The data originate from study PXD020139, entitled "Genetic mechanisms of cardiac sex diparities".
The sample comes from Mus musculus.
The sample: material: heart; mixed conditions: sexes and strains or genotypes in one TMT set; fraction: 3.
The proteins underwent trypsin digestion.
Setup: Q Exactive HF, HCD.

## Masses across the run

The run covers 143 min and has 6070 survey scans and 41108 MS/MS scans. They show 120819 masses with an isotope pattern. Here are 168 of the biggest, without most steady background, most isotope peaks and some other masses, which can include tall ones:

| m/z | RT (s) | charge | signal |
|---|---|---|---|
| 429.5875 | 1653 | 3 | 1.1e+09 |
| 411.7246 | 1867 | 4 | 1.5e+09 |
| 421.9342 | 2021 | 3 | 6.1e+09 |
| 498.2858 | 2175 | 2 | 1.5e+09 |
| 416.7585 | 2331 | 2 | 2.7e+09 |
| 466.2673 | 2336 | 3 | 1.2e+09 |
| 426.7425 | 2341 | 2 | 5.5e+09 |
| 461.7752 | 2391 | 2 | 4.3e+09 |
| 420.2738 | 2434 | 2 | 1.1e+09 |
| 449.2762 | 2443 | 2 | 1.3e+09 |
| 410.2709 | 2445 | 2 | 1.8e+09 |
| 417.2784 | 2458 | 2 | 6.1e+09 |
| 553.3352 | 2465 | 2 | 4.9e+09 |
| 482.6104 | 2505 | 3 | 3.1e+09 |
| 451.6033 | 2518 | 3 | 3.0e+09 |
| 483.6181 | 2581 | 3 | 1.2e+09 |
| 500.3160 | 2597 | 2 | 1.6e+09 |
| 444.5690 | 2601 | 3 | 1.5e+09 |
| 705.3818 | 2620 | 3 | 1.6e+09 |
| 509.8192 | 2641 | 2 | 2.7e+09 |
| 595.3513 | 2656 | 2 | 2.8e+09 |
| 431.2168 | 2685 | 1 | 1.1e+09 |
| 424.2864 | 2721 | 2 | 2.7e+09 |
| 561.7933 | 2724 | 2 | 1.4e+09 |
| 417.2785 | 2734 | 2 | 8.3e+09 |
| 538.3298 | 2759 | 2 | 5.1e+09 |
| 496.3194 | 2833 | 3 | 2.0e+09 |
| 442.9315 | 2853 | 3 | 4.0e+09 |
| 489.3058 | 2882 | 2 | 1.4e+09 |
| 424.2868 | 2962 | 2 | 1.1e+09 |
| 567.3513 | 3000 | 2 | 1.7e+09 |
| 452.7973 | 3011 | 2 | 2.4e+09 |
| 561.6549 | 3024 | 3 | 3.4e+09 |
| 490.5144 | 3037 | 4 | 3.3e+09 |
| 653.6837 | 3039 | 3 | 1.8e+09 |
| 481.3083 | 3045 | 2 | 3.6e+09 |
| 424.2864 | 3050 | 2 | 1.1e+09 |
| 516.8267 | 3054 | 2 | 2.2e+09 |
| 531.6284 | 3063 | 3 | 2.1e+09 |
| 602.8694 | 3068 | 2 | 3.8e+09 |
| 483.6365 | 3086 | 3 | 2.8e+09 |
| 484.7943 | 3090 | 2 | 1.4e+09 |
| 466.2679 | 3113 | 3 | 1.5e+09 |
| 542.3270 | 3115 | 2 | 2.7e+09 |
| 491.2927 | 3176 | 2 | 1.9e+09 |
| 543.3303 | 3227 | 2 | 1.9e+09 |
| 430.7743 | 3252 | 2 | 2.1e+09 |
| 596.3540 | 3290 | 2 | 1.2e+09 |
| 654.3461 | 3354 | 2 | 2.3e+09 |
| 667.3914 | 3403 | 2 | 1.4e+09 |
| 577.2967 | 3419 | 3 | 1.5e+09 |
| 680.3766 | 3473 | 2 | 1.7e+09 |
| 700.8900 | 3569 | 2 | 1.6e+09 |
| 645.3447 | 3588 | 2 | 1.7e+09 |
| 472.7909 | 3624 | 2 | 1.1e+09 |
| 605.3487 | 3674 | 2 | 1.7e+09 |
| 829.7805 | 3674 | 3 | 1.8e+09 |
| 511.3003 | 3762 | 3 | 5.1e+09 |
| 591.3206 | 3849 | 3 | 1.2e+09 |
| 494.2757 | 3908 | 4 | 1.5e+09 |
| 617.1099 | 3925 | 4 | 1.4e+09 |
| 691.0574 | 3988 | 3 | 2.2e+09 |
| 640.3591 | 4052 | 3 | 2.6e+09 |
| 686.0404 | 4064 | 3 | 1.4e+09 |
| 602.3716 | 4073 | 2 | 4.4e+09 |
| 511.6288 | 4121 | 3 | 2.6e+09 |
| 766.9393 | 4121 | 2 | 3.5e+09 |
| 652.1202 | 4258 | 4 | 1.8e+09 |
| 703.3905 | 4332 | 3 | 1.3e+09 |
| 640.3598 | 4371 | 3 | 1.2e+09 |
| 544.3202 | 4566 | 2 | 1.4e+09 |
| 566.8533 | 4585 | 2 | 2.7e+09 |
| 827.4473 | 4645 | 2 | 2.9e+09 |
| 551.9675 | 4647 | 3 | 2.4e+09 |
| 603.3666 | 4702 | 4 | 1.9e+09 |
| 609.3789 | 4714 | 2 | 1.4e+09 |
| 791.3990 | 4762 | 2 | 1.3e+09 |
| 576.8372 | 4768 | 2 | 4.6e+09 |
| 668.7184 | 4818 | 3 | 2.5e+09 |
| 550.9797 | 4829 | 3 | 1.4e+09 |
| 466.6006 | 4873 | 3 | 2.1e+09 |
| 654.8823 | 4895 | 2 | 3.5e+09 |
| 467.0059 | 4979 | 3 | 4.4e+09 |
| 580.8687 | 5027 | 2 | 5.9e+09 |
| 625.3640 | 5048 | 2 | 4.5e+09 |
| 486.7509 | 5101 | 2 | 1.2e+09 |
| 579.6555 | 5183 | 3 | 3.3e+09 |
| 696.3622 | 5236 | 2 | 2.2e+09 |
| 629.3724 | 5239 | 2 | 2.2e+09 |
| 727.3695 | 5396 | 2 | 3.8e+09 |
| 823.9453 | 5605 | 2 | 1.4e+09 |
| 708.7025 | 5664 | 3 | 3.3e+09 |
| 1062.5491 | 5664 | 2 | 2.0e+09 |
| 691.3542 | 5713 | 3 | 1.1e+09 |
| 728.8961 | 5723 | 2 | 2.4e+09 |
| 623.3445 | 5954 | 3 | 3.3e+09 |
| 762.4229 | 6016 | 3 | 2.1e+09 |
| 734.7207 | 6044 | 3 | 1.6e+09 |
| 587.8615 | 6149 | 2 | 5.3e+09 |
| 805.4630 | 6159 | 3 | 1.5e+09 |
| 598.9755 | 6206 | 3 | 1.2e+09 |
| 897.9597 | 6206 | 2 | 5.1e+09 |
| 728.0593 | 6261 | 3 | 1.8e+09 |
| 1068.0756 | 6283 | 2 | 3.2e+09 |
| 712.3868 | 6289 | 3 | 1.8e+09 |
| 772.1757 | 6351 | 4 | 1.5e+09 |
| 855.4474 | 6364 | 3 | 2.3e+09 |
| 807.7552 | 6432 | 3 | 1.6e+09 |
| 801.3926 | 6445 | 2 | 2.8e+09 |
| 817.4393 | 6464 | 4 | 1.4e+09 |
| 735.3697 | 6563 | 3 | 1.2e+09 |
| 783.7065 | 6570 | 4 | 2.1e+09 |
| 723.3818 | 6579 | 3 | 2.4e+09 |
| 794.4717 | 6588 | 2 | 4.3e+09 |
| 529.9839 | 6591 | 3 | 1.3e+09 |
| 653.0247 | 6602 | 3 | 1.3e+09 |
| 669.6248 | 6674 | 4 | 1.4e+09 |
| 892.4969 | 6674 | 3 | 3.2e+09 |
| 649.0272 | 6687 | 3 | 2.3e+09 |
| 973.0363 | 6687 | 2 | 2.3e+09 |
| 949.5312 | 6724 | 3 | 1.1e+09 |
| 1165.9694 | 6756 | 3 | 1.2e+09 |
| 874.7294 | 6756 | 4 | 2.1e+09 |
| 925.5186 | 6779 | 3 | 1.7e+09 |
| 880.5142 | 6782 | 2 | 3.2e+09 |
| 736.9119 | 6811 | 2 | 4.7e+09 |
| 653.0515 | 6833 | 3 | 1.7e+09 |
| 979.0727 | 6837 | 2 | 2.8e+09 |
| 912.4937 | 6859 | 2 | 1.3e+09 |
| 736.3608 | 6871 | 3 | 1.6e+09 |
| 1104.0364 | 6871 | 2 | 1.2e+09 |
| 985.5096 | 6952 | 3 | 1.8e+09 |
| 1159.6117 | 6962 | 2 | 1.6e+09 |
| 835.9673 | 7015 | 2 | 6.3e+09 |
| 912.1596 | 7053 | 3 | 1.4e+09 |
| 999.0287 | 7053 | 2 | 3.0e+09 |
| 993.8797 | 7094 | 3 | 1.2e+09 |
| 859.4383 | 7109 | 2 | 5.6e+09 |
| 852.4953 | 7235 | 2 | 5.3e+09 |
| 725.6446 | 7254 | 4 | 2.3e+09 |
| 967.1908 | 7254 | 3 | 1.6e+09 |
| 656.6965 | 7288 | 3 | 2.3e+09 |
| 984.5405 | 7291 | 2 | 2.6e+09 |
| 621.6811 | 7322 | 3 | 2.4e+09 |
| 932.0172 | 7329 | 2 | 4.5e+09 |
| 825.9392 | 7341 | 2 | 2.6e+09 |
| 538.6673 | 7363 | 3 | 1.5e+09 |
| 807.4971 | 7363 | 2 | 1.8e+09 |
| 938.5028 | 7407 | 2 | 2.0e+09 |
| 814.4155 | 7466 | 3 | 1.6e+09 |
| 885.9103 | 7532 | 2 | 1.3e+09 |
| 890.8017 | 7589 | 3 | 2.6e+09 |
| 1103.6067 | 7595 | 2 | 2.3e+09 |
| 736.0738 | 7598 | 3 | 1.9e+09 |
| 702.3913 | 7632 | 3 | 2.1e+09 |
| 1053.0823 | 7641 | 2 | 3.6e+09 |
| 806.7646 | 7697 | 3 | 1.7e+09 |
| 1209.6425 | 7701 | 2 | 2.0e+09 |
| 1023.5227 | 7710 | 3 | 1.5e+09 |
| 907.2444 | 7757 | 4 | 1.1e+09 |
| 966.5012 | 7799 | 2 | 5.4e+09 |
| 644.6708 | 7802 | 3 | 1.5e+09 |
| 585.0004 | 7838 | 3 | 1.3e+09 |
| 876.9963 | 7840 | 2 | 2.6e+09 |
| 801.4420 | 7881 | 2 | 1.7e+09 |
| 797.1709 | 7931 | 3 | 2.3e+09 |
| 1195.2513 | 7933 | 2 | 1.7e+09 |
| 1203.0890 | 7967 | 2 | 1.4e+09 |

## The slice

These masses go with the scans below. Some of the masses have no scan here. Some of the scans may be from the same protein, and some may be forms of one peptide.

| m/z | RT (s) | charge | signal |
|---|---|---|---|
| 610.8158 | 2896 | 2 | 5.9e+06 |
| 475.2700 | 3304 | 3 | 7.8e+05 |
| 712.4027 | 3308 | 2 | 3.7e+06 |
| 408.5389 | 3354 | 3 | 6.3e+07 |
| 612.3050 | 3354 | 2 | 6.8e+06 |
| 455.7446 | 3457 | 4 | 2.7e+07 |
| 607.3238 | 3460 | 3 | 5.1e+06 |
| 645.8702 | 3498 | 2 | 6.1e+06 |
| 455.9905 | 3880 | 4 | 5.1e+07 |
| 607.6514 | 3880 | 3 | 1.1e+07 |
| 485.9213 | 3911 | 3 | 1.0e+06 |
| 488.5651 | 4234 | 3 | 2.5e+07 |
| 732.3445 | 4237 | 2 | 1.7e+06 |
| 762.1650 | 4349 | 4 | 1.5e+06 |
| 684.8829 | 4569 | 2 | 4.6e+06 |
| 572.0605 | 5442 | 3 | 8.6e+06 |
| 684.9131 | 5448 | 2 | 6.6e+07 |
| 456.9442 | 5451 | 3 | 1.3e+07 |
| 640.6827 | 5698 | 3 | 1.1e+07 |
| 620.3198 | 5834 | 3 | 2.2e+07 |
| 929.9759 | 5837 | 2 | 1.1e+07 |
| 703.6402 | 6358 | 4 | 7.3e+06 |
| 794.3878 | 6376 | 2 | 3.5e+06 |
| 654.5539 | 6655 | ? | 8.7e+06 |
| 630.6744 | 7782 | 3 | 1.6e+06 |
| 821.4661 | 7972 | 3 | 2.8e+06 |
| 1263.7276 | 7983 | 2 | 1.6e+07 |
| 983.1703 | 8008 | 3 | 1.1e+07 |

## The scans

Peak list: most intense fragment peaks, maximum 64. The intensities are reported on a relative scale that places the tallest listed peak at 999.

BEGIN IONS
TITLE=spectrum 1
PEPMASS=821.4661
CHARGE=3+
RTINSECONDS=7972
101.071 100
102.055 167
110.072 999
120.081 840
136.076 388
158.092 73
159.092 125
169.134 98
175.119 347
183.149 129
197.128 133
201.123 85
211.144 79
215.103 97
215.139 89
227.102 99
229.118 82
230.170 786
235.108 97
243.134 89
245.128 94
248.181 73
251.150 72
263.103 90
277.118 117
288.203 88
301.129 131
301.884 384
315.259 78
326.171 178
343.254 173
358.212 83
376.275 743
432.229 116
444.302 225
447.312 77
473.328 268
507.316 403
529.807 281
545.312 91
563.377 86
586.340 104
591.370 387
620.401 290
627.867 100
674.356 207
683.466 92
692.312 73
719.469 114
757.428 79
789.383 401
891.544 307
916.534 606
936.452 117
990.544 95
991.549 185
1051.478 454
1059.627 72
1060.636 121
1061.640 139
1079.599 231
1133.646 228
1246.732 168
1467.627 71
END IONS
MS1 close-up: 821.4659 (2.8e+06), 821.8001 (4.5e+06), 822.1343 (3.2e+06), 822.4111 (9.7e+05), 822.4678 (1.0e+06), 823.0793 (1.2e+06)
Peak identities:
* 175.119 = y(1)
* 288.203 = y(2)
* 891.544 = y(7)
* 1133.646 = y(9)
* 1246.732 = y(10)
* 343.254 = b(1)
* 444.302 = b(2)
* 591.370 = b(3)
* 916.534 = b(6)
* 1079.599 = b(7)
* 158.092 = y(1)-NH3
* 315.259 = a(1)
* 563.377 = a(3)
* 326.171 = int. PLD
* 358.212 = int. FPL
* 101.071 = imm. Q
* 110.072 = imm. H
* 120.081 = imm. F
* 136.076 = imm. Y
* 230.170 = intact tag
Candidates:
1. [TMT6plex]-LTFPLDYHLNQPFLFVLR [50%]
2. [TMT6plex]-LTFPLDYHLNQPFIFVLR [50%]
Leucine and isoleucine cannot be told apart here.

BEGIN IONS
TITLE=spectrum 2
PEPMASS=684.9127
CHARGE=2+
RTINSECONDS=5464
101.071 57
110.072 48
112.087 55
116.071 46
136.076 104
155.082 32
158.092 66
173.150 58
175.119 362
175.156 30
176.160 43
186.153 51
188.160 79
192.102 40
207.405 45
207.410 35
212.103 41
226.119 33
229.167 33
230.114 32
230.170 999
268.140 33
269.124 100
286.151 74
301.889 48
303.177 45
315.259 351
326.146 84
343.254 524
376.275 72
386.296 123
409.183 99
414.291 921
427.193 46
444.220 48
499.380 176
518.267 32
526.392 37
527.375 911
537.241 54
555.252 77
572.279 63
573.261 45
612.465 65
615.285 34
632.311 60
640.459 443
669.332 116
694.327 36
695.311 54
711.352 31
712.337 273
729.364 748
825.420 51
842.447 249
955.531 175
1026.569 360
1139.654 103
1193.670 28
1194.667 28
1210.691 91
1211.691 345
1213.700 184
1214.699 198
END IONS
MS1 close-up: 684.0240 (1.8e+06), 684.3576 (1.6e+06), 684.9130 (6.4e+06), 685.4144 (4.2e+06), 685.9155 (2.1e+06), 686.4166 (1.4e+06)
Peak identities:
* 175.119 = y(1)
* 303.177 = y(2)
* 518.267 = y(5)
* 632.311 = y(7)
* 729.364 = y(8)
* 842.447 = y(9)
* 955.531 = y(10)
* 1026.569 = y(11)
* 343.254 = b(1)
* 414.291 = b(2)
* 527.375 = b(3)
* 640.459 = b(4)
* 158.092 = y(1)-NH3
* 286.151 = y(2)-NH3
* 444.220 = y(4)-NH3
* 615.285 = y(7)-NH3
* 711.352 = y(8)-H2O
* 712.337 = y(8)-NH3
* 825.420 = y(9)-NH3
* 315.259 = a(1)
* 386.296 = a(2)
* 499.380 = a(3)
* 612.465 = a(4)
* 155.082 = int. PG
* 212.103 = int. PGG
* 230.114 = int. TQ
* 269.124 = int. PGGG
* 326.146 = int. PGGGG
* 427.193 = int. PGGGGT
* 101.071 = imm. Q
* 112.087 = imm. R-NH3
* 230.170 = intact tag
Candidates:
1. [TMT6plex]-LAIIPGGGGTQR [99%]

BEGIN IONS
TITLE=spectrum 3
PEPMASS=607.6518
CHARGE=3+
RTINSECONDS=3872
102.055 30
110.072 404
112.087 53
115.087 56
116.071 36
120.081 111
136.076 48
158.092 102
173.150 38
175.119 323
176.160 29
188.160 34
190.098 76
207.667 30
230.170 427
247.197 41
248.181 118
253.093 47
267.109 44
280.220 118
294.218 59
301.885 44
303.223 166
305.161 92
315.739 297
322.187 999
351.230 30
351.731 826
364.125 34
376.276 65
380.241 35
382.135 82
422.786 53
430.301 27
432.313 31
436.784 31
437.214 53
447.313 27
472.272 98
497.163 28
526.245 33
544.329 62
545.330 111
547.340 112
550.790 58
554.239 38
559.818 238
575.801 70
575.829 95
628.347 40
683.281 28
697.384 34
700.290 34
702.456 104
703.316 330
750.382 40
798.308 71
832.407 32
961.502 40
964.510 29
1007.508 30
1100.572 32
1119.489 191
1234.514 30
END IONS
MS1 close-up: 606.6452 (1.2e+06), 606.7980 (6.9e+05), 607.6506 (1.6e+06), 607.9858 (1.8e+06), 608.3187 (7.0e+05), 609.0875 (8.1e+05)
Peak identities:
* 175.119 = y(1)
* 322.187 = y(2)
* 437.214 = y(3)
* 703.316 = y(5)
* 1119.489 = y(9)
* 1234.514 = y(10)
* 294.218 = b(1)++
* 702.456 = b(2)
* 351.731 = b(2)++
* 380.241 = b(3)++
* 436.784 = b(4)++
* 559.818 = b(6)++
* 628.347 = b(7)++
* 750.382 = b(9)++
* 158.092 = y(1)-NH3
* 305.161 = y(2)-NH3
* 253.093 = int. DH
* 267.109 = int. HE
* 364.125 = int. DHE-H2O
* 382.135 = int. DHE
* 497.163 = int. DHED
* 102.055 = imm. E
* 110.072 = imm. H
* 112.087 = imm. R-NH3
* 120.081 = imm. F
* 230.170 = intact tag
Candidates:
1. [TMT6plex]-K[TMT6plex]N[Deamidated]GLMDHEDFR [99%]

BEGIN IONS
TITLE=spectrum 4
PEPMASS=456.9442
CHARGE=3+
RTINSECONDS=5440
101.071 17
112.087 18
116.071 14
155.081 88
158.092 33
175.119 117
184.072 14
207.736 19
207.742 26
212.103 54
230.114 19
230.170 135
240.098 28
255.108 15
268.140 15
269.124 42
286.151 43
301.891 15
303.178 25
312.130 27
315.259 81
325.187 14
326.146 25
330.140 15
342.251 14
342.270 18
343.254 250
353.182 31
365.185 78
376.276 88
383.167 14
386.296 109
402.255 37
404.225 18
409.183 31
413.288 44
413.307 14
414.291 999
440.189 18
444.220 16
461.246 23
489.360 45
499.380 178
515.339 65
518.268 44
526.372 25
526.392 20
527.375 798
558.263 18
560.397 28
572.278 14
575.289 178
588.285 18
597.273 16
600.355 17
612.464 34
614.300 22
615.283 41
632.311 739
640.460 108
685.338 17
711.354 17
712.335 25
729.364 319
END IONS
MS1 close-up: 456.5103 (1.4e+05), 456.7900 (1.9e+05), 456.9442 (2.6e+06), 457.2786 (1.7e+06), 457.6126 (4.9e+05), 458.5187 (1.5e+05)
Same neutral mass as scan 2, in a different charge state and at about the same time. The peaks in common include scan 2's b(2), b(3), b(4), y(1), y(2), y(5), y(7) and y(8).
Peak identities:
* 175.119 = y(1)
* 303.178 = y(2)
* 404.225 = y(3)
* 461.246 = y(4)
* 518.268 = y(5)
* 575.289 = y(6)
* 632.311 = y(7)
* 729.364 = y(8)
* 365.185 = y(8)++
* 343.254 = b(1)
* 414.291 = b(2)
* 527.375 = b(3)
* 640.460 = b(4)
* 158.092 = y(1)-NH3
* 286.151 = y(2)-NH3
* 444.220 = y(4)-NH3
* 558.263 = y(6)-NH3
* 614.300 = y(7)-H2O
* 615.283 = y(7)-NH3
* 711.354 = y(8)-H2O
* 712.335 = y(8)-NH3
* 315.259 = a(1)
* 386.296 = a(2)
* 499.380 = a(3)
* 612.464 = a(4)
* 155.081 = int. PG
* 212.103 = int. PGG
* 230.114 = int. TQ
* 269.124 = int. PGGG
* 325.187 = int. IPGG
* 326.146 = int. PGGGG
* 101.071 = imm. Q
* 112.087 = imm. R-NH3
* 230.170 = intact tag
Candidates:
1. [TMT6plex]-LAIIPGGGGTQR [99%]

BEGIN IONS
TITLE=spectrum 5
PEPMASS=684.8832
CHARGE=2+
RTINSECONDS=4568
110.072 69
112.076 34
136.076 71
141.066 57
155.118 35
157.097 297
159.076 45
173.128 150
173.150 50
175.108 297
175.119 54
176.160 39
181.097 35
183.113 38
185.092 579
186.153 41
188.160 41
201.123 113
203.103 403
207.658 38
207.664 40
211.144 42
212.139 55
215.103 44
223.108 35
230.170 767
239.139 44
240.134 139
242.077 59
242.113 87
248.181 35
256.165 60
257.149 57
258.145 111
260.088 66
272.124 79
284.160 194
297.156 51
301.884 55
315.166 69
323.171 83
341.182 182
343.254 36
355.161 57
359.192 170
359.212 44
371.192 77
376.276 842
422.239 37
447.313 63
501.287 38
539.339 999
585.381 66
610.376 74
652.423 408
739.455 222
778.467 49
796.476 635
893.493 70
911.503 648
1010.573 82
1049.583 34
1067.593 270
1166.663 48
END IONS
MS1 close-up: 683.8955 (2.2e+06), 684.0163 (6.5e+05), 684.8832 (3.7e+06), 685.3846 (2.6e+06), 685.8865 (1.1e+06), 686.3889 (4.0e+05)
Peak identities:
* 376.276 = y(1)
* 539.339 = y(2)
* 652.423 = y(3)
* 739.455 = y(4)
* 796.476 = y(5)
* 911.503 = y(6)
* 1010.573 = y(7)
* 1067.593 = y(8)
* 1166.663 = y(9)
* 203.103 = b(2)
* 359.192 = b(4)
* 778.467 = y(5)-H2O
* 893.493 = y(6)-H2O
* 1049.583 = y(8)-H2O
* 185.092 = b(2)-H2O
* 284.160 = b(3)-H2O
* 341.182 = b(4)-H2O
* 175.108 = a(2)
* 157.097 = int. VG
* 173.128 = int. TV-CO
* 183.113 = int. TV-H2O
* 201.123 = int. TV
* 215.103 = int. VD
* 240.134 = int. TVG-H2O
* 242.077 = int. DGS-H2O
* 256.165 = int. VGV
* 258.145 = int. TVG
* 260.088 = int. DGS
* 272.124 = int. GVD
* 371.192 = int. VGVD
* 136.076 = imm. Y
* 230.170 = intact tag
Candidates:
1. TTVGVDGSLYK[TMT6plex] [99%]

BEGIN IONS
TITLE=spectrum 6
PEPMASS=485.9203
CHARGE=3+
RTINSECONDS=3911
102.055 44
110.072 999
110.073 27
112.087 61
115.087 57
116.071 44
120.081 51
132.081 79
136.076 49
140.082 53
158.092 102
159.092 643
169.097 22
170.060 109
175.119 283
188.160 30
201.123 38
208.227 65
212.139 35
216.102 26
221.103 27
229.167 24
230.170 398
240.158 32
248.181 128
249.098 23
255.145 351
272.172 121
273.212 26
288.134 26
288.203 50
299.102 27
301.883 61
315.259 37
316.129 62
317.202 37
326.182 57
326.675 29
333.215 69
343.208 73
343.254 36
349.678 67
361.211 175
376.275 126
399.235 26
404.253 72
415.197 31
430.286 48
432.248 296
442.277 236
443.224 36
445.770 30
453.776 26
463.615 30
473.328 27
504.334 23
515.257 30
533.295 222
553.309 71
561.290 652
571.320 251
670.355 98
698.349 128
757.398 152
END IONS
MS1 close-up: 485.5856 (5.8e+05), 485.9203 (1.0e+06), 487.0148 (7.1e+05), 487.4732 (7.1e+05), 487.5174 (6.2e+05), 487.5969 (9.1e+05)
Peak identities:
* 175.119 = y(1)
* 272.172 = y(2)
* 343.208 = y(3)
* 442.277 = y(4)
* 571.320 = y(5)
* 757.398 = y(6)
* 361.211 = b(1)
* 432.248 = b(2)
* 561.290 = b(3)
* 698.349 = b(4)
* 349.678 = b(4)++
* 158.092 = y(1)-NH3
* 255.145 = y(2)-NH3
* 326.182 = y(3)-NH3
* 553.309 = y(5)-H2O
* 333.215 = a(1)
* 404.253 = a(2)
* 533.295 = a(3)
* 670.355 = a(4)
* 169.097 = int. AP
* 288.134 = int. WE-CO
* 316.129 = int. WE
* 415.197 = int. WEV
* 102.055 = imm. E
* 110.072 = imm. H
* 112.087 = imm. R-NH3
* 159.092 = imm. W
* 230.170 = intact tag
Candidates:
1. [TMT6plex]-MAEHWEVAPR as its M+1 isotope [99%]

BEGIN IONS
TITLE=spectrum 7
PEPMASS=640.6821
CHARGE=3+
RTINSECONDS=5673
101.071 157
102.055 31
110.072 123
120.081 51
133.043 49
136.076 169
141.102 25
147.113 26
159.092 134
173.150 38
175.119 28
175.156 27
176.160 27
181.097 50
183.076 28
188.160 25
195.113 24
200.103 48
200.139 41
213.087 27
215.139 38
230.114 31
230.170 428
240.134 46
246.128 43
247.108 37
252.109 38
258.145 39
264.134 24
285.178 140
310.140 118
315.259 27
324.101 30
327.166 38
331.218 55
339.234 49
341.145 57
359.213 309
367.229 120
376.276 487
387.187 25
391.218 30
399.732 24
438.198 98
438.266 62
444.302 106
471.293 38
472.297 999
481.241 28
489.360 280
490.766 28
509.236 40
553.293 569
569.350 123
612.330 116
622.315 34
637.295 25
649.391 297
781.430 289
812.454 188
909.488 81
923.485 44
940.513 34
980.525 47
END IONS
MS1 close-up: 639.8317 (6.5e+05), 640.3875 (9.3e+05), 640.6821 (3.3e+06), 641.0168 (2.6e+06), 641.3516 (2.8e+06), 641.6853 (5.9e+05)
Peak identities:
* 376.276 = y(1)
* 489.360 = y(2)
* 649.391 = y(3)
* 812.454 = y(4)
* 940.513 = y(5)
* 359.213 = b(1)
* 472.297 = b(2)
* 569.350 = b(3)
* 781.430 = b(5)
* 909.488 = b(6)
* 980.525 = b(7)
* 923.485 = y(5)-NH3
* 331.218 = a(1)
* 444.302 = a(2)
* 195.113 = int. PP
* 200.103 = int. QA
* 213.087 = int. PD
* 310.140 = int. PPD
* 324.101 = int. YC[Carbamidomethyl]
* 341.145 = int. PDQ
* 438.198 = int. PPDQ
* 509.236 = int. PPDQA
* 637.295 = int. PPDQAQ
* 101.071 = imm. Q
* 102.055 = imm. E
* 133.043 = imm. C(cam)
* 136.076 = imm. Y
* 230.170 = intact tag
Candidates:
1. [TMT6plex]-ELPPDQAQYC[Carbamidomethyl]IK[TMT6plex] [99%]

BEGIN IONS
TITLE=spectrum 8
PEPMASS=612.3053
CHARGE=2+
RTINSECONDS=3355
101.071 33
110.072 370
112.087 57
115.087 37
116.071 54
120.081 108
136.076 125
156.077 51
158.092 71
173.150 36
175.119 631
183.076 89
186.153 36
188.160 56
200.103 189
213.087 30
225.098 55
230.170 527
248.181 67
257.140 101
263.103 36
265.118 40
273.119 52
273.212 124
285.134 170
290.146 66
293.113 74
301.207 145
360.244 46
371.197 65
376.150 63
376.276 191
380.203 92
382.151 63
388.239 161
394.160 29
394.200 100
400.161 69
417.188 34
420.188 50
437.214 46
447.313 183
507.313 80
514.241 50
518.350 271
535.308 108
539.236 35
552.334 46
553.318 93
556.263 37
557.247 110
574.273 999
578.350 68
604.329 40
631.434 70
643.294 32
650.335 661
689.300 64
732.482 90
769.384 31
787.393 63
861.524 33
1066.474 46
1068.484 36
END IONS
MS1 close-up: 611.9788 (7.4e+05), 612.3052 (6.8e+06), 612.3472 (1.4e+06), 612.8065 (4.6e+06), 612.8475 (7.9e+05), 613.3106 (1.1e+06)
Peak identities:
* 175.119 = y(1)
* 290.146 = y(2)
* 437.214 = y(3)
* 574.273 = y(4)
* 689.300 = y(5)
* 301.207 = b(1)
* 388.239 = b(2)
* 535.308 = b(3)
* 650.335 = b(4)
* 787.393 = b(5)
* 394.200 = b(5)++
* 158.092 = y(1)-NH3
* 273.119 = y(2)-NH3
* 420.188 = y(3)-NH3
* 556.263 = y(4)-H2O
* 557.247 = y(4)-NH3
* 769.384 = b(5)-H2O
* 273.212 = a(1)
* 360.244 = a(2)
* 507.313 = a(3)
* 257.140 = int. HF-CO
* 263.103 = int. FN[Deamidated]
* 285.134 = int. HF
* 400.161 = int. FN[Deamidated]H
* 110.072 = imm. H
* 112.087 = imm. R-NH3
* 120.081 = imm. F
* 230.170 = intact tag
Candidates:
1. [TMT6plex]-ASFN[Deamidated]HFDR [99%]

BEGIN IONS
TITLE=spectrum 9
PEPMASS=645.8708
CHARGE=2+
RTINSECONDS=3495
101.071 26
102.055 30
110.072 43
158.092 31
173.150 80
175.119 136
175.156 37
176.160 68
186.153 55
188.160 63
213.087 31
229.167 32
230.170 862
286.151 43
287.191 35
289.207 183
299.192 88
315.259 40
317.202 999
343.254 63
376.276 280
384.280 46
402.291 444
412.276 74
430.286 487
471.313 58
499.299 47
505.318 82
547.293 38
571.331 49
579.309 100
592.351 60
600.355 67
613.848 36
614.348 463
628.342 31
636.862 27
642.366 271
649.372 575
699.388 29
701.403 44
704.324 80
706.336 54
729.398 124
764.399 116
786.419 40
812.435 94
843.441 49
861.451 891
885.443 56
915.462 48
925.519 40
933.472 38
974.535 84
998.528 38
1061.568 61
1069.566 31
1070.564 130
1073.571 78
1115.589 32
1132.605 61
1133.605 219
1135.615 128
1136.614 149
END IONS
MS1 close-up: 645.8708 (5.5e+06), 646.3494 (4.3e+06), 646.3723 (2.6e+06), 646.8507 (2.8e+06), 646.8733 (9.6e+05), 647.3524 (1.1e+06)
Peak identities:
* 376.276 = y(1)
* 505.318 = y(2)
* 592.351 = y(3)
* 649.372 = y(4)
* 764.399 = y(5)
* 861.451 = y(6)
* 974.535 = y(7)
* 317.202 = b(1)
* 430.286 = b(2)
* 642.366 = b(4)
* 699.388 = b(5)
* 786.419 = b(6)
* 915.462 = b(7)
* 843.441 = y(6)-H2O
* 412.276 = b(2)-H2O
* 289.207 = a(1)
* 402.291 = a(2)
* 636.862 = prec-H2O++
* 213.087 = int. PD
* 102.055 = imm. E
* 230.170 = intact tag
Candidates:
1. [TMT6plex]-SIPDGSEK[TMT6plex] [99%]

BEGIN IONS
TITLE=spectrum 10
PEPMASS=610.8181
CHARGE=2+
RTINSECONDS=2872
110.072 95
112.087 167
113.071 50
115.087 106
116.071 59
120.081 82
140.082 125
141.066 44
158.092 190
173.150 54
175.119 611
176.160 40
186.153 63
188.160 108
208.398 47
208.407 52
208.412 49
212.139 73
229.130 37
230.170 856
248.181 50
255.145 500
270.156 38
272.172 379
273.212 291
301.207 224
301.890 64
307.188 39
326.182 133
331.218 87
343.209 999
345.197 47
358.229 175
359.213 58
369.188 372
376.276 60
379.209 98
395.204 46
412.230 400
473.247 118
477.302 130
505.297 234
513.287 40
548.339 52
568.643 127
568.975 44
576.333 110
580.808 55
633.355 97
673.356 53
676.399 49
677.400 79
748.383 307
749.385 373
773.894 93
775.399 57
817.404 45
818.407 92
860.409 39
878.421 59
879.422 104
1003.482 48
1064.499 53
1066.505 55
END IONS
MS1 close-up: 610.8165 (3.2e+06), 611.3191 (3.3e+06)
Peak identities: none
Candidates: no peptide assigned

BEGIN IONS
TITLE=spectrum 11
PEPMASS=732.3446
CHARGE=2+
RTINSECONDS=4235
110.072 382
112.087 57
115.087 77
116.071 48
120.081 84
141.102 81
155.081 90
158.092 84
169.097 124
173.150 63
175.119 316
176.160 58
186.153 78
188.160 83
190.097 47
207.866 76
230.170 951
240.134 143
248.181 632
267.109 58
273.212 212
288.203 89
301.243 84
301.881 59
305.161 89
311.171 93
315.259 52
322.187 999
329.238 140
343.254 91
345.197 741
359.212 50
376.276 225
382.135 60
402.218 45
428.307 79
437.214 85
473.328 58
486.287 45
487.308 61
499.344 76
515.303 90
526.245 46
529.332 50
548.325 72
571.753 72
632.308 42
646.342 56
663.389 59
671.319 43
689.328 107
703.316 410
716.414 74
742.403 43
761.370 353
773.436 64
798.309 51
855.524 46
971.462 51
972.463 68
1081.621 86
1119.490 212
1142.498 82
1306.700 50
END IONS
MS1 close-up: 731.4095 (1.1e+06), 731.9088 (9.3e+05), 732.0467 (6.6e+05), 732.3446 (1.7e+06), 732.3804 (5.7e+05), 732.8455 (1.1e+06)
Against scan 3, this peptide measures about 357.26 Da lighter. Recurring here: scan 3's y(1), y(2), y(3), y(5) and y(9). Moved by the same mass, divided by the ion's charge: scan 3's b(2) to 345.197 (b(1) here), b(9)++ to 571.753 (b(8)++ here).
Peak identities:
* 175.119 = y(1)
* 322.187 = y(2)
* 437.214 = y(3)
* 703.316 = y(5)
* 1119.490 = y(9)
* 345.197 = b(1)
* 402.218 = b(2)
* 515.303 = b(3)
* 646.342 = b(4)
* 761.370 = b(5)
* 1142.498 = b(8)
* 571.753 = b(8)++
* 158.092 = y(1)-NH3
* 305.161 = y(2)-NH3
* 487.308 = a(3)
* 267.109 = int. HE
* 382.135 = int. DHE
* 110.072 = imm. H
* 112.087 = imm. R-NH3
* 120.081 = imm. F
* 230.170 = intact tag
Candidates:
1. [TMT6plex]-N[Deamidated]GLMDHEDFR [99%]

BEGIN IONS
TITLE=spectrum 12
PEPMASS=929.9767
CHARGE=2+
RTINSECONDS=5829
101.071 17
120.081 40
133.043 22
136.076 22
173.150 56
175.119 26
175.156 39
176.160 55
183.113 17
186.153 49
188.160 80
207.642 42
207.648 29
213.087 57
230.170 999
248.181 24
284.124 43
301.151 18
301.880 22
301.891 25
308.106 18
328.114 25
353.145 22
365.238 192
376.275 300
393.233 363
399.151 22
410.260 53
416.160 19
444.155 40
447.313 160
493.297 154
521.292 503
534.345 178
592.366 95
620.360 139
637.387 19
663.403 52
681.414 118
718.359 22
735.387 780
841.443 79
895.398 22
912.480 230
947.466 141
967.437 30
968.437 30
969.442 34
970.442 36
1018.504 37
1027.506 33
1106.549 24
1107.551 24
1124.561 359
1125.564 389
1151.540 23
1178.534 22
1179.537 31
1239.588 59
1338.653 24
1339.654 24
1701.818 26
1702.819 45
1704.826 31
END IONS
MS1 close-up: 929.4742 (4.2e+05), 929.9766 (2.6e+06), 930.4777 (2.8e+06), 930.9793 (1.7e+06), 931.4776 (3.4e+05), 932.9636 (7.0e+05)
Peak identities:
* 376.275 = y(1)
* 447.313 = y(2)
* 534.345 = y(3)
* 681.414 = y(4)
* 841.443 = y(5)
* 912.480 = y(6)
* 1027.506 = y(7)
* 1124.561 = y(8)
* 1239.588 = y(9)
* 1338.653 = y(10)
* 393.233 = b(1)
* 521.292 = b(2)
* 620.360 = b(3)
* 735.387 = b(4)
* 947.466 = b(6)
* 1018.504 = b(7)
* 1178.534 = b(8)
* 663.403 = y(4)-H2O
* 1106.549 = y(8)-H2O
* 718.359 = b(4)-NH3
* 365.238 = a(1)
* 493.297 = a(2)
* 592.366 = a(3)
* 213.087 = int. DP
* 284.124 = int. PDA
* 308.106 = int. C[Carbamidomethyl]F
* 328.114 = int. DPD
* 399.151 = int. DPDA
* 444.155 = int. PDAC[Carbamidomethyl]
* 101.071 = imm. Q
* 120.081 = imm. F
* 133.043 = imm. C(cam)
* 136.076 = imm. Y
* 230.170 = intact tag
* 1107.551 = y(8)-H2O M+1
* 1125.564 = y(8) M+1
* 1179.537 = b(8) M+1
* 1339.654 = y(10) M+1
Candidates:
1. [TMT6plex]-YQVDPDAC[Carbamidomethyl]FSAK[TMT6plex] [99%]

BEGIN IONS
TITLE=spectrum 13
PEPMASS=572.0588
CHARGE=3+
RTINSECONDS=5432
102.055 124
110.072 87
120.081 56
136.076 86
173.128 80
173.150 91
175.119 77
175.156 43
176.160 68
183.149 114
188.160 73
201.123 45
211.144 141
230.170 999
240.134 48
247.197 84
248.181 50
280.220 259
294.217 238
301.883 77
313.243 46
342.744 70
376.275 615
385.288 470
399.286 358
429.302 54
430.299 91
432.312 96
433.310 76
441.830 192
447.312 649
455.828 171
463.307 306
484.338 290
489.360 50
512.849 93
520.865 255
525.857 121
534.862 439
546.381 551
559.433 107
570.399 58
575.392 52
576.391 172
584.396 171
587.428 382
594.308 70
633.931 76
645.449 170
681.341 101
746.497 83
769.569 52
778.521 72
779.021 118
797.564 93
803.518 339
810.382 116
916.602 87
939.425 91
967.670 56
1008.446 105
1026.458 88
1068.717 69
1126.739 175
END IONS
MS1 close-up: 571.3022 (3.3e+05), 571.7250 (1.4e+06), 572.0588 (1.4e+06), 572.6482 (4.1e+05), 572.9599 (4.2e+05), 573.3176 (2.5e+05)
Peak identities:
* 376.275 = y(1)
* 447.312 = y(2)
* 546.381 = y(3)
* 645.449 = y(4)
* 746.497 = y(5)
* 803.518 = y(6)
* 916.602 = y(7)
* 1126.739 = y(9)
* 587.428 = b(1)
* 294.217 = b(1)++
* 342.744 = b(2)++
* 797.564 = b(3)
* 399.286 = b(3)++
* 455.828 = b(4)++
* 967.670 = b(5)
* 484.338 = b(5)++
* 1068.717 = b(6)
* 534.862 = b(6)++
* 584.396 = b(7)++
* 633.931 = b(8)++
* 429.302 = y(2)-H2O
* 525.857 = b(6)-H2O++
* 575.392 = b(7)-H2O++
* 559.433 = a(1)
* 769.569 = a(3)
* 173.128 = int. TV-CO
* 183.149 = int. PL-CO
* 201.123 = int. TV
* 211.144 = int. PL
* 230.170 = intact tag
Candidates:
1. [TMT6plex]-K[TMT6plex]PLIGTVVAK[TMT6plex] as its M+1 isotope [99%]

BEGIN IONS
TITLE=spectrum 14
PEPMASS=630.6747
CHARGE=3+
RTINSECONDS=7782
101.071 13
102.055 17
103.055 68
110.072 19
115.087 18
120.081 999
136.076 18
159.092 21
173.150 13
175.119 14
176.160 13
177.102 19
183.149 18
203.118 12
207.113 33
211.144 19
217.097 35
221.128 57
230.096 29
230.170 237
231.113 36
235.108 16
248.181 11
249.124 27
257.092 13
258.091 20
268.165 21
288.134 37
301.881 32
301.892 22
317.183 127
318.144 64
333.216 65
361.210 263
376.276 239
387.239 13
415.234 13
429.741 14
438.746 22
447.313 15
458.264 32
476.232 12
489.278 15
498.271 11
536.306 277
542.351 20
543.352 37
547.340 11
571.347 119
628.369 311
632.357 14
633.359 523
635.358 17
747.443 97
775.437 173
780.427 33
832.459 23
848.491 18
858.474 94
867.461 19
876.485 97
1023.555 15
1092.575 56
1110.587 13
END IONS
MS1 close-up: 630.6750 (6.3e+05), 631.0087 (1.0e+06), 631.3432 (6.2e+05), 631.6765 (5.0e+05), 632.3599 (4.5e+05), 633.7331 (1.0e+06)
Peak identities:
* 376.276 = y(1)
* 536.306 = y(2)
* 633.359 = y(3)
* 317.183 = y(3)++
* 780.427 = y(4)
* 867.461 = y(5)
* 361.210 = b(1)
* 458.264 = b(2)
* 571.347 = b(3)
* 628.369 = b(4)
* 775.437 = b(5)
* 876.485 = b(6)
* 1023.555 = b(7)
* 1110.587 = b(8)
* 858.474 = b(6)-H2O
* 1092.575 = b(8)-H2O
* 333.216 = a(1)
* 543.352 = a(3)
* 747.443 = a(5)
* 848.491 = a(6)
* 183.149 = int. PL-CO
* 207.113 = int. FS-CO
* 211.144 = int. PL
* 217.097 = int. FS-H2O
* 221.128 = int. FT-CO
* 230.096 = int. PC[Carbamidomethyl]-CO
* 231.113 = int. FT-H2O
* 235.108 = int. FS
* 249.124 = int. FT
* 258.091 = int. PC[Carbamidomethyl]
* 268.165 = int. PLG
* 415.234 = int. PLGF
* 120.081 = imm. F
* 230.170 = intact tag
Candidates:
1. [TMT6plex]-MPLGFTFSFPC[Carbamidomethyl]K[TMT6plex] [99%]

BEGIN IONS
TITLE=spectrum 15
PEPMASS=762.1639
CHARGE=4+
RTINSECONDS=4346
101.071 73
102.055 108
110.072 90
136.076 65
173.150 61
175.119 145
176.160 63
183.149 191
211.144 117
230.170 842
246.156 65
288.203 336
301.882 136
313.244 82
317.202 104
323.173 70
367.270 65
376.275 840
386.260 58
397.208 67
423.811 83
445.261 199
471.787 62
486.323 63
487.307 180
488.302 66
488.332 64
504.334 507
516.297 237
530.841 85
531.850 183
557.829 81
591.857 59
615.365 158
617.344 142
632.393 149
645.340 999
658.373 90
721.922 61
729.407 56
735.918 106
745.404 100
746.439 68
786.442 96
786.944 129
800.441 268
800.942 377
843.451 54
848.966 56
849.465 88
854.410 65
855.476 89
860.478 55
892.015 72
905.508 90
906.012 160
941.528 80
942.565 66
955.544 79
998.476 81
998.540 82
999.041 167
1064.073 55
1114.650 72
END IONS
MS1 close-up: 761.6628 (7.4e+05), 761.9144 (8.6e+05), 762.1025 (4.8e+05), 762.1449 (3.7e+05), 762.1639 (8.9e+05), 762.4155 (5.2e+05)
Peak identities:
* 376.275 = y(1)
* 504.334 = y(2)
* 632.393 = y(3)
* 746.439 = y(4)
* 860.478 = y(5)
* 843.451 = y(19)+++
* 317.202 = b(1)
* 445.261 = b(2)
* 516.297 = b(3)
* 645.340 = b(4)
* 855.476 = b(6)
* 735.918 = b(10)++
* 800.441 = b(11)++
* 848.966 = b(12)++
* 905.508 = b(13)++
* 998.540 = b(15)++
* 486.323 = y(2)-H2O
* 487.307 = y(2)-NH3
* 615.365 = y(3)-NH3
* 729.407 = y(4)-NH3
* 488.302 = a(3)
* 617.344 = a(4)
* 183.149 = int. PL-CO
* 211.144 = int. PL
* 397.208 = int. PLAD
* 658.373 = int. GNK[TMT6plex]E
* 101.071 = imm. Q
* 102.055 = imm. E
* 230.170 = intact tag
* 800.942 = b(11)++ M+1
* 849.465 = b(12)++ M+1
* 906.012 = b(13)++ M+1
* 999.041 = b(15)++ M+1
Candidates:
1. [TMT6plex]-SQAEPLSGNK[TMT6plex]EPLADTSNNQQK[TMT6plex] as its M+2 isotope [99%]

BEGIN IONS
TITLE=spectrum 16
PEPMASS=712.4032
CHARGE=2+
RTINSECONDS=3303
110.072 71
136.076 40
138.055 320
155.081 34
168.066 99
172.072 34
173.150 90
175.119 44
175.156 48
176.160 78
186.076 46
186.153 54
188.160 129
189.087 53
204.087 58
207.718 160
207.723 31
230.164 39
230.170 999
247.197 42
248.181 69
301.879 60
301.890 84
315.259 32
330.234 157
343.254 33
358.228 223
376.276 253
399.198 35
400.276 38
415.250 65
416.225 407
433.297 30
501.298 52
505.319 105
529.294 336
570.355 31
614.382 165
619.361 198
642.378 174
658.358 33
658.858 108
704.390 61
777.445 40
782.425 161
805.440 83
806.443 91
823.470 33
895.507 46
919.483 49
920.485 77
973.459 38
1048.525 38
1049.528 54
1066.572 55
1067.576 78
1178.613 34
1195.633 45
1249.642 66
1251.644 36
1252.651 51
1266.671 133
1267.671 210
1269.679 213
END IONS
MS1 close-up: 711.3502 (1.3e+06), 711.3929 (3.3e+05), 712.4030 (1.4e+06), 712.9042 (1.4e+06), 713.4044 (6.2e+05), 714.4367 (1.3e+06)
Peak identities:
* 376.276 = y(1)
* 505.319 = y(2)
* 619.361 = y(3)
* 782.425 = y(4)
* 895.507 = y(5)
* 1066.572 = y(7)
* 358.228 = b(1)
* 415.250 = b(2)
* 529.294 = b(3)
* 642.378 = b(4)
* 805.440 = b(5)
* 919.483 = b(6)
* 1048.525 = b(7)
* 330.234 = a(1)
* 501.298 = a(3)
* 614.382 = a(4)
* 777.445 = a(5)
* 136.076 = imm. Y
* 230.170 = intact tag
Candidates:
1. [TMT6plex]-QGNIYNEK[TMT6plex] [99%]

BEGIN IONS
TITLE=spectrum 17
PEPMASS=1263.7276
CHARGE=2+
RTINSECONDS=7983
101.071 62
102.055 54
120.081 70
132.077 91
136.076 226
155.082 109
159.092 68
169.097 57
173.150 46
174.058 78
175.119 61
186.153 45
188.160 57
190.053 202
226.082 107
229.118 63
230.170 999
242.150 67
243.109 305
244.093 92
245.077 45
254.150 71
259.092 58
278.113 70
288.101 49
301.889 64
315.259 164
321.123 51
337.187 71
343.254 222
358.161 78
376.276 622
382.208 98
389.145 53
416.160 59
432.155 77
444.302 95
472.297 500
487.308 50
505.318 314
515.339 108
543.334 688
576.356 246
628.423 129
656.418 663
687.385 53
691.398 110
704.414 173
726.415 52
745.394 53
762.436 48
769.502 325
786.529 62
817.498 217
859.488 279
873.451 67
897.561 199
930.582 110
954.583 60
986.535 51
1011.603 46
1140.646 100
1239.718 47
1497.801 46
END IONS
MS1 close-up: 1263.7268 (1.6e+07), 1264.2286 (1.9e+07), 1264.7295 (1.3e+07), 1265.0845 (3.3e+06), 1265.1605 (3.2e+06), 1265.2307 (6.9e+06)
Peak identities:
* 376.276 = y(1)
* 505.318 = y(2)
* 576.356 = y(3)
* 704.414 = y(4)
* 817.498 = y(5)
* 930.582 = y(6)
* 343.254 = b(1)
* 472.297 = b(2)
* 543.334 = b(3)
* 656.418 = b(4)
* 769.502 = b(5)
* 897.561 = b(6)
* 954.583 = b(7)
* 1011.603 = b(8)
* 1140.646 = b(9)
* 1239.718 = b(10)
* 1497.801 = b(12)
* 487.308 = y(2)-H2O
* 687.385 = y(4)-NH3
* 315.259 = a(1)
* 444.302 = a(2)
* 515.339 = a(3)
* 628.423 = a(4)
* 226.082 = int. GGE-H2O
* 229.118 = int. EV
* 242.150 = int. LQ
* 243.109 = int. QGG
* 244.093 = int. GGE
* 259.092 = int. EE
* 358.161 = int. EVE
* 101.071 = imm. Q
* 102.055 = imm. E
* 230.170 = intact tag
Candidates:
1. [TMT6plex]-LEALLQGGEVEEVILQAEK[TMT6plex] [99%]

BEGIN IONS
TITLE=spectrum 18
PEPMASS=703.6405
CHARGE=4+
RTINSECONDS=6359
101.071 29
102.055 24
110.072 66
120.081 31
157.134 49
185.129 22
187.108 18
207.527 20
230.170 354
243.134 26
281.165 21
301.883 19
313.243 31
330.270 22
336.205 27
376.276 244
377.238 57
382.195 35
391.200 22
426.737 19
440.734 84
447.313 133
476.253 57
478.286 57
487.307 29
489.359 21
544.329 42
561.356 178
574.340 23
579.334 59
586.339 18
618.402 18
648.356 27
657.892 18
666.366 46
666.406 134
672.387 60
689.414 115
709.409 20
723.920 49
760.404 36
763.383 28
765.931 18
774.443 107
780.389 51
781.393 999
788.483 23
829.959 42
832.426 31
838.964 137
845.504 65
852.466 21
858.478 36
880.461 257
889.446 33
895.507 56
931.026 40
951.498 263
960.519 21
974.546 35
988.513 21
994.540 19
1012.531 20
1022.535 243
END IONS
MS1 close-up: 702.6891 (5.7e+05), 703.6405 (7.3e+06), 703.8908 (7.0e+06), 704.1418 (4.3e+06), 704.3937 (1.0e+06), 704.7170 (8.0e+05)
Peak identities:
* 376.276 = y(1)
* 447.313 = y(2)
* 561.356 = y(3)
* 689.414 = y(4)
* 788.483 = y(5)
* 845.504 = y(6)
* 974.546 = y(7)
* 666.406 = y(8)++
* 723.920 = y(9)++
* 774.443 = y(10)++
* 838.964 = y(11)++
* 895.507 = y(12)++
* 931.026 = y(13)++
* 377.238 = b(1)
* 478.286 = b(2)
* 579.334 = b(3)
* 666.366 = b(4)
* 781.393 = b(5)
* 880.461 = b(6)
* 951.498 = b(7)
* 1022.535 = b(8)
* 1012.531 = b(15)++
* 544.329 = y(3)-NH3
* 672.387 = y(4)-NH3
* 657.892 = y(8)-NH3++
* 765.931 = y(10)-NH3++
* 829.959 = y(11)-H2O++
* 648.356 = b(4)-H2O
* 763.383 = b(5)-H2O
* 852.466 = a(6)
* 994.540 = a(8)
* 157.134 = int. AI-CO
* 185.129 = int. AI
* 243.134 = int. IE
* 487.307 = int. K[TMT6plex]E
* 574.340 = int. TDK[TMT6plex]
* 101.071 = imm. Q
* 102.055 = imm. E
* 120.081 = imm. F
* 230.170 = intact tag
Candidates:
1. [TMT6plex]-FTTSDVAAIETDK[TMT6plex]EGVQNAK[TMT6plex] [99%]

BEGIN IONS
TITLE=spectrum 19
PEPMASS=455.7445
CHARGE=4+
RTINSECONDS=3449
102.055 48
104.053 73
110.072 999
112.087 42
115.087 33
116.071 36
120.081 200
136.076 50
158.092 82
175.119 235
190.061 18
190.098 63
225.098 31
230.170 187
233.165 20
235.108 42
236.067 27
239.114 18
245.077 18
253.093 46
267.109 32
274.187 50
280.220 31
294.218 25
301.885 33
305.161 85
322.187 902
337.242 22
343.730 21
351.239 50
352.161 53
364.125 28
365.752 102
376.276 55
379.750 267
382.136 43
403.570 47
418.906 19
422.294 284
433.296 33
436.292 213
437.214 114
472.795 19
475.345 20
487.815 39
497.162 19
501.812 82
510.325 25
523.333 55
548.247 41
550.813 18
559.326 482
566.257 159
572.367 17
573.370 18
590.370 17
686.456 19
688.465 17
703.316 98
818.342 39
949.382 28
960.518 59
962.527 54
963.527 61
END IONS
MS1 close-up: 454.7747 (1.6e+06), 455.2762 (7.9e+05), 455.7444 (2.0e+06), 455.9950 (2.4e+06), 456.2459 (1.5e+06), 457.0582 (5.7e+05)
Compared with scan 3, this peptide measures about 0.98 Da lighter. Recurring here: scan 3's b(1)++, y(1), y(2), y(3) and y(5). Shifted by that mass, divided by the ion's charge: scan 3's b(2)++ to 351.239, b(3)++ to 379.750, b(4)++ to 436.292, b(6)++ to 559.326.
Peak identities:
* 175.119 = y(1)
* 322.187 = y(2)
* 437.214 = y(3)
* 566.257 = y(4)
* 703.316 = y(5)
* 352.161 = y(5)++
* 235.108 = y(5)+++
* 818.342 = y(6)
* 949.382 = y(7)
* 294.218 = b(1)++
* 351.239 = b(2)++
* 379.750 = b(3)++
* 436.292 = b(4)++
* 501.812 = b(5)++
* 559.326 = b(6)++
* 418.906 = b(7)+++
* 158.092 = y(1)-NH3
* 305.161 = y(2)-NH3
* 548.247 = y(4)-H2O
* 550.813 = b(6)-NH3++
* 225.098 = int. DH-CO
* 239.114 = int. HE-CO
* 245.077 = int. ED
* 253.093 = int. DH
* 267.109 = int. HE
* 364.125 = int. DHE-H2O
* 382.136 = int. DHE
* 497.162 = int. DHED
* 102.055 = imm. E
* 104.053 = imm. M
* 110.072 = imm. H
* 112.087 = imm. R-NH3
* 120.081 = imm. F
* 230.170 = intact tag
Candidates:
1. [TMT6plex]-K[TMT6plex]NGLMDHEDFR [99%]

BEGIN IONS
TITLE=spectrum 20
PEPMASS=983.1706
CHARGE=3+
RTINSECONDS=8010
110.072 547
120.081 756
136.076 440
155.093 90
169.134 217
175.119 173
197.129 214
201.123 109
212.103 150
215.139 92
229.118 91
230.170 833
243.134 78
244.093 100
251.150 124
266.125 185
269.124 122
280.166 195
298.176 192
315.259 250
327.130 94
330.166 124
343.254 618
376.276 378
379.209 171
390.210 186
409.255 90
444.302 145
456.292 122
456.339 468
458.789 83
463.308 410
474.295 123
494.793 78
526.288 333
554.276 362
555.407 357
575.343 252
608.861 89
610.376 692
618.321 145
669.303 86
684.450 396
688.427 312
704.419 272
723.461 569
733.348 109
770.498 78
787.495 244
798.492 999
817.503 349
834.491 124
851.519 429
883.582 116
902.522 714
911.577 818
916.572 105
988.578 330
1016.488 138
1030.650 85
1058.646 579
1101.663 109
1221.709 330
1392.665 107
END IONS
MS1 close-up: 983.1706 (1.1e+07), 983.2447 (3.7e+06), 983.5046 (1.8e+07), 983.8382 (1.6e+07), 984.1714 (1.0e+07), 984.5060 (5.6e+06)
Peak identities:
* 175.119 = y(1)
* 554.276 = y(4)
* 669.303 = y(5)
* 1016.488 = y(8)
* 1392.665 = y(11)
* 343.254 = b(1)
* 474.295 = b(2)
* 575.343 = b(3)
* 688.427 = b(4)
* 787.495 = b(5)
* 902.522 = b(6)
* 315.259 = a(1)
* 269.124 = int. PNG
* 327.130 = int. DPN
* 120.081 = imm. F
* 230.170 = intact tag
Candidates:
1. [TMT6plex]-IMTLVDPNGQGTVTFQSFIDFMTR [90%]

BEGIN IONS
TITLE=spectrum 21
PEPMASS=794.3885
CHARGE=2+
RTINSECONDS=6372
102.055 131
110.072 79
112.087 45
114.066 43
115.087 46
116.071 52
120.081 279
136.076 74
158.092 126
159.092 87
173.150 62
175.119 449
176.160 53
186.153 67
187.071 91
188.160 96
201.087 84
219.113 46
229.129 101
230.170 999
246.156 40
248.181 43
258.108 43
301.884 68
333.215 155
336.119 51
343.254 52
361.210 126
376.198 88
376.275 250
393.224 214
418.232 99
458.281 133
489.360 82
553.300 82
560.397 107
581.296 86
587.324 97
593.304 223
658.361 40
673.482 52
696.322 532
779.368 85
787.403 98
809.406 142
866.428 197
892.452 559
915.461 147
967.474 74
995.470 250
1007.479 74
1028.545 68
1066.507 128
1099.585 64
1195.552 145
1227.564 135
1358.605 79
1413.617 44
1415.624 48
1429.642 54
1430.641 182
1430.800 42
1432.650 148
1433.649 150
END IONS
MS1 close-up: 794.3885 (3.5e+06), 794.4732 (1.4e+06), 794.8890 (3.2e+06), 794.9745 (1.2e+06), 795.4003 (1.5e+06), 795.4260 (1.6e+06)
Peak identities:
* 175.119 = y(1)
* 246.156 = y(2)
* 393.224 = y(3)
* 593.304 = y(5)
* 779.368 = y(7)
* 892.452 = y(8)
* 1007.479 = y(9)
* 1227.564 = y(11)
* 361.210 = b(1)
* 418.232 = b(2)
* 581.296 = b(3)
* 696.322 = b(4)
* 809.406 = b(5)
* 866.428 = b(6)
* 995.470 = b(7)
* 1066.507 = b(8)
* 1195.552 = b(9)
* 158.092 = y(1)-NH3
* 229.129 = y(2)-NH3
* 376.198 = y(3)-NH3
* 333.215 = a(1)
* 553.300 = a(3)
* 967.474 = a(7)
* 187.071 = int. GE
* 201.087 = int. EA
* 219.113 = int. FA
* 258.108 = int. GEA
* 336.119 = int. GYD
* 102.055 = imm. E
* 112.087 = imm. R-NH3
* 120.081 = imm. F
* 136.076 = imm. Y
* 230.170 = intact tag
Candidates:
1. [TMT6plex]-MGYDLGEAEFAR [99%]

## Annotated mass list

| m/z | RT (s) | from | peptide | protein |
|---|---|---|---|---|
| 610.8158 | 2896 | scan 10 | unknown | - |
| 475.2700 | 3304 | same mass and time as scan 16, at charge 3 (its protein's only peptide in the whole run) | [TMT6plex]-QGNIYNEK[TMT6plex] | Cdh5 (rests on one peptide) |
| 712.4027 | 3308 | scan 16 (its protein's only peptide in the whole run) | [TMT6plex]-QGNIYNEK[TMT6plex] | Cdh5 (rests on one peptide) |
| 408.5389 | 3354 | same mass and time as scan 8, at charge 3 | [TMT6plex]-ASFN[Deamidated]HFDR | Actn2 (or a close relative) |
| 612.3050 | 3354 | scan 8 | [TMT6plex]-ASFN[Deamidated]HFDR | Actn2 (or a close relative) |
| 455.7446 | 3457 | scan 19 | [TMT6plex]-K[TMT6plex]NGLMDHEDFR | Actn2 |
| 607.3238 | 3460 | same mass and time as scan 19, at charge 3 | [TMT6plex]-K[TMT6plex]NGLMDHEDFR | Actn2 |
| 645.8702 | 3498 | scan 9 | [TMT6plex]-SIPDGSEK[TMT6plex] | Hk1 |
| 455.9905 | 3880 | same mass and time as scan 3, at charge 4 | [TMT6plex]-K[TMT6plex]N[Deamidated]GLMDHEDFR | Actn2 |
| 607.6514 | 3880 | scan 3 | [TMT6plex]-K[TMT6plex]N[Deamidated]GLMDHEDFR | Actn2 |
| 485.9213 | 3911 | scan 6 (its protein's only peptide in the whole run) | [TMT6plex]-MAEHWEVAPR as its M+1 isotope | Ylpm1 (rests on one peptide) |
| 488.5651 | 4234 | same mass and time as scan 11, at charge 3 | [TMT6plex]-N[Deamidated]GLMDHEDFR | Actn2 |
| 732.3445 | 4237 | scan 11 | [TMT6plex]-N[Deamidated]GLMDHEDFR | Actn2 |
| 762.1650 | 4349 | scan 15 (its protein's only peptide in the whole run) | [TMT6plex]-SQAEPLSGNK[TMT6plex]EPLADTSNNQQK[TMT6plex] as its M+2 isotope | Ylpm1 (rests on one peptide) |
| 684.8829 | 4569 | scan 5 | TTVGVDGSLYK[TMT6plex] | Hk1 |
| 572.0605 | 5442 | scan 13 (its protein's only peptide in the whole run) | [TMT6plex]-K[TMT6plex]PLIGTVVAK[TMT6plex] as its M+1 isotope | Cdh5 (rests on one peptide) |
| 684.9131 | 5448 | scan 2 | [TMT6plex]-LAIIPGGGGTQR | Auh |
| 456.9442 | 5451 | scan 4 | [TMT6plex]-LAIIPGGGGTQR | Auh |
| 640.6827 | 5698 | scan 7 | [TMT6plex]-ELPPDQAQYC[Carbamidomethyl]IK[TMT6plex] | Actn2 |
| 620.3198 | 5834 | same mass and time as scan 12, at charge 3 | [TMT6plex]-YQVDPDAC[Carbamidomethyl]FSAK[TMT6plex] | Vdac1 |
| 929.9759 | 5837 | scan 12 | [TMT6plex]-YQVDPDAC[Carbamidomethyl]FSAK[TMT6plex] | Vdac1 |
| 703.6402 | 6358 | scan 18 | [TMT6plex]-FTTSDVAAIETDK[TMT6plex]EGVQNAK[TMT6plex] | Hk1 |
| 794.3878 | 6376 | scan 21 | [TMT6plex]-MGYDLGEAEFAR | Actn2 |
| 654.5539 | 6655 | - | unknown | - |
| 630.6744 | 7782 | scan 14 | [TMT6plex]-MPLGFTFSFPC[Carbamidomethyl]K[TMT6plex] | Hk1 |
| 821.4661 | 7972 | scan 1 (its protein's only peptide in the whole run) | [TMT6plex]-LTFPLDYHLNQPFLFVLR (I or L uncertain) | Serpinf1 (rests on one peptide) |
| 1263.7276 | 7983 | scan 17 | [TMT6plex]-LEALLQGGEVEEVILQAEK[TMT6plex] | Ndufa5 |
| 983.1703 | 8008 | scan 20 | [TMT6plex]-IMTLVDPNGQGTVTFQSFIDFMTR | Actn2 |

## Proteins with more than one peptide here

- Scans 3, 7, 8, 11, 19, 20 and 21: 6 peptides of Alpha-actinin-2 (Actn2, Q9JI91). These scans cover residues 760-767, 769-779, 785-820 and 853-864 of its 894 residues. 1 of the peptides could also come from a close relative.
- Scans 5, 9, 14 and 18: 4 peptides of Hexokinase-1 (Hk1, P17710). These scans cover residues 126-133, 390-409, 464-474 and 652-663 of its 974 residues.
- Scans 6 and 15: 2 peptides of YLP motif-containing protein 1 (Ylpm1, D3YWX2). These scans cover residues 853-874 and 1976-1985 of its 2139 residues.
- Scans 13 and 16: 2 peptides of Cadherin-5 (Cdh5, P55284). These scans cover residues 386-395 and 423-430 of its 784 residues.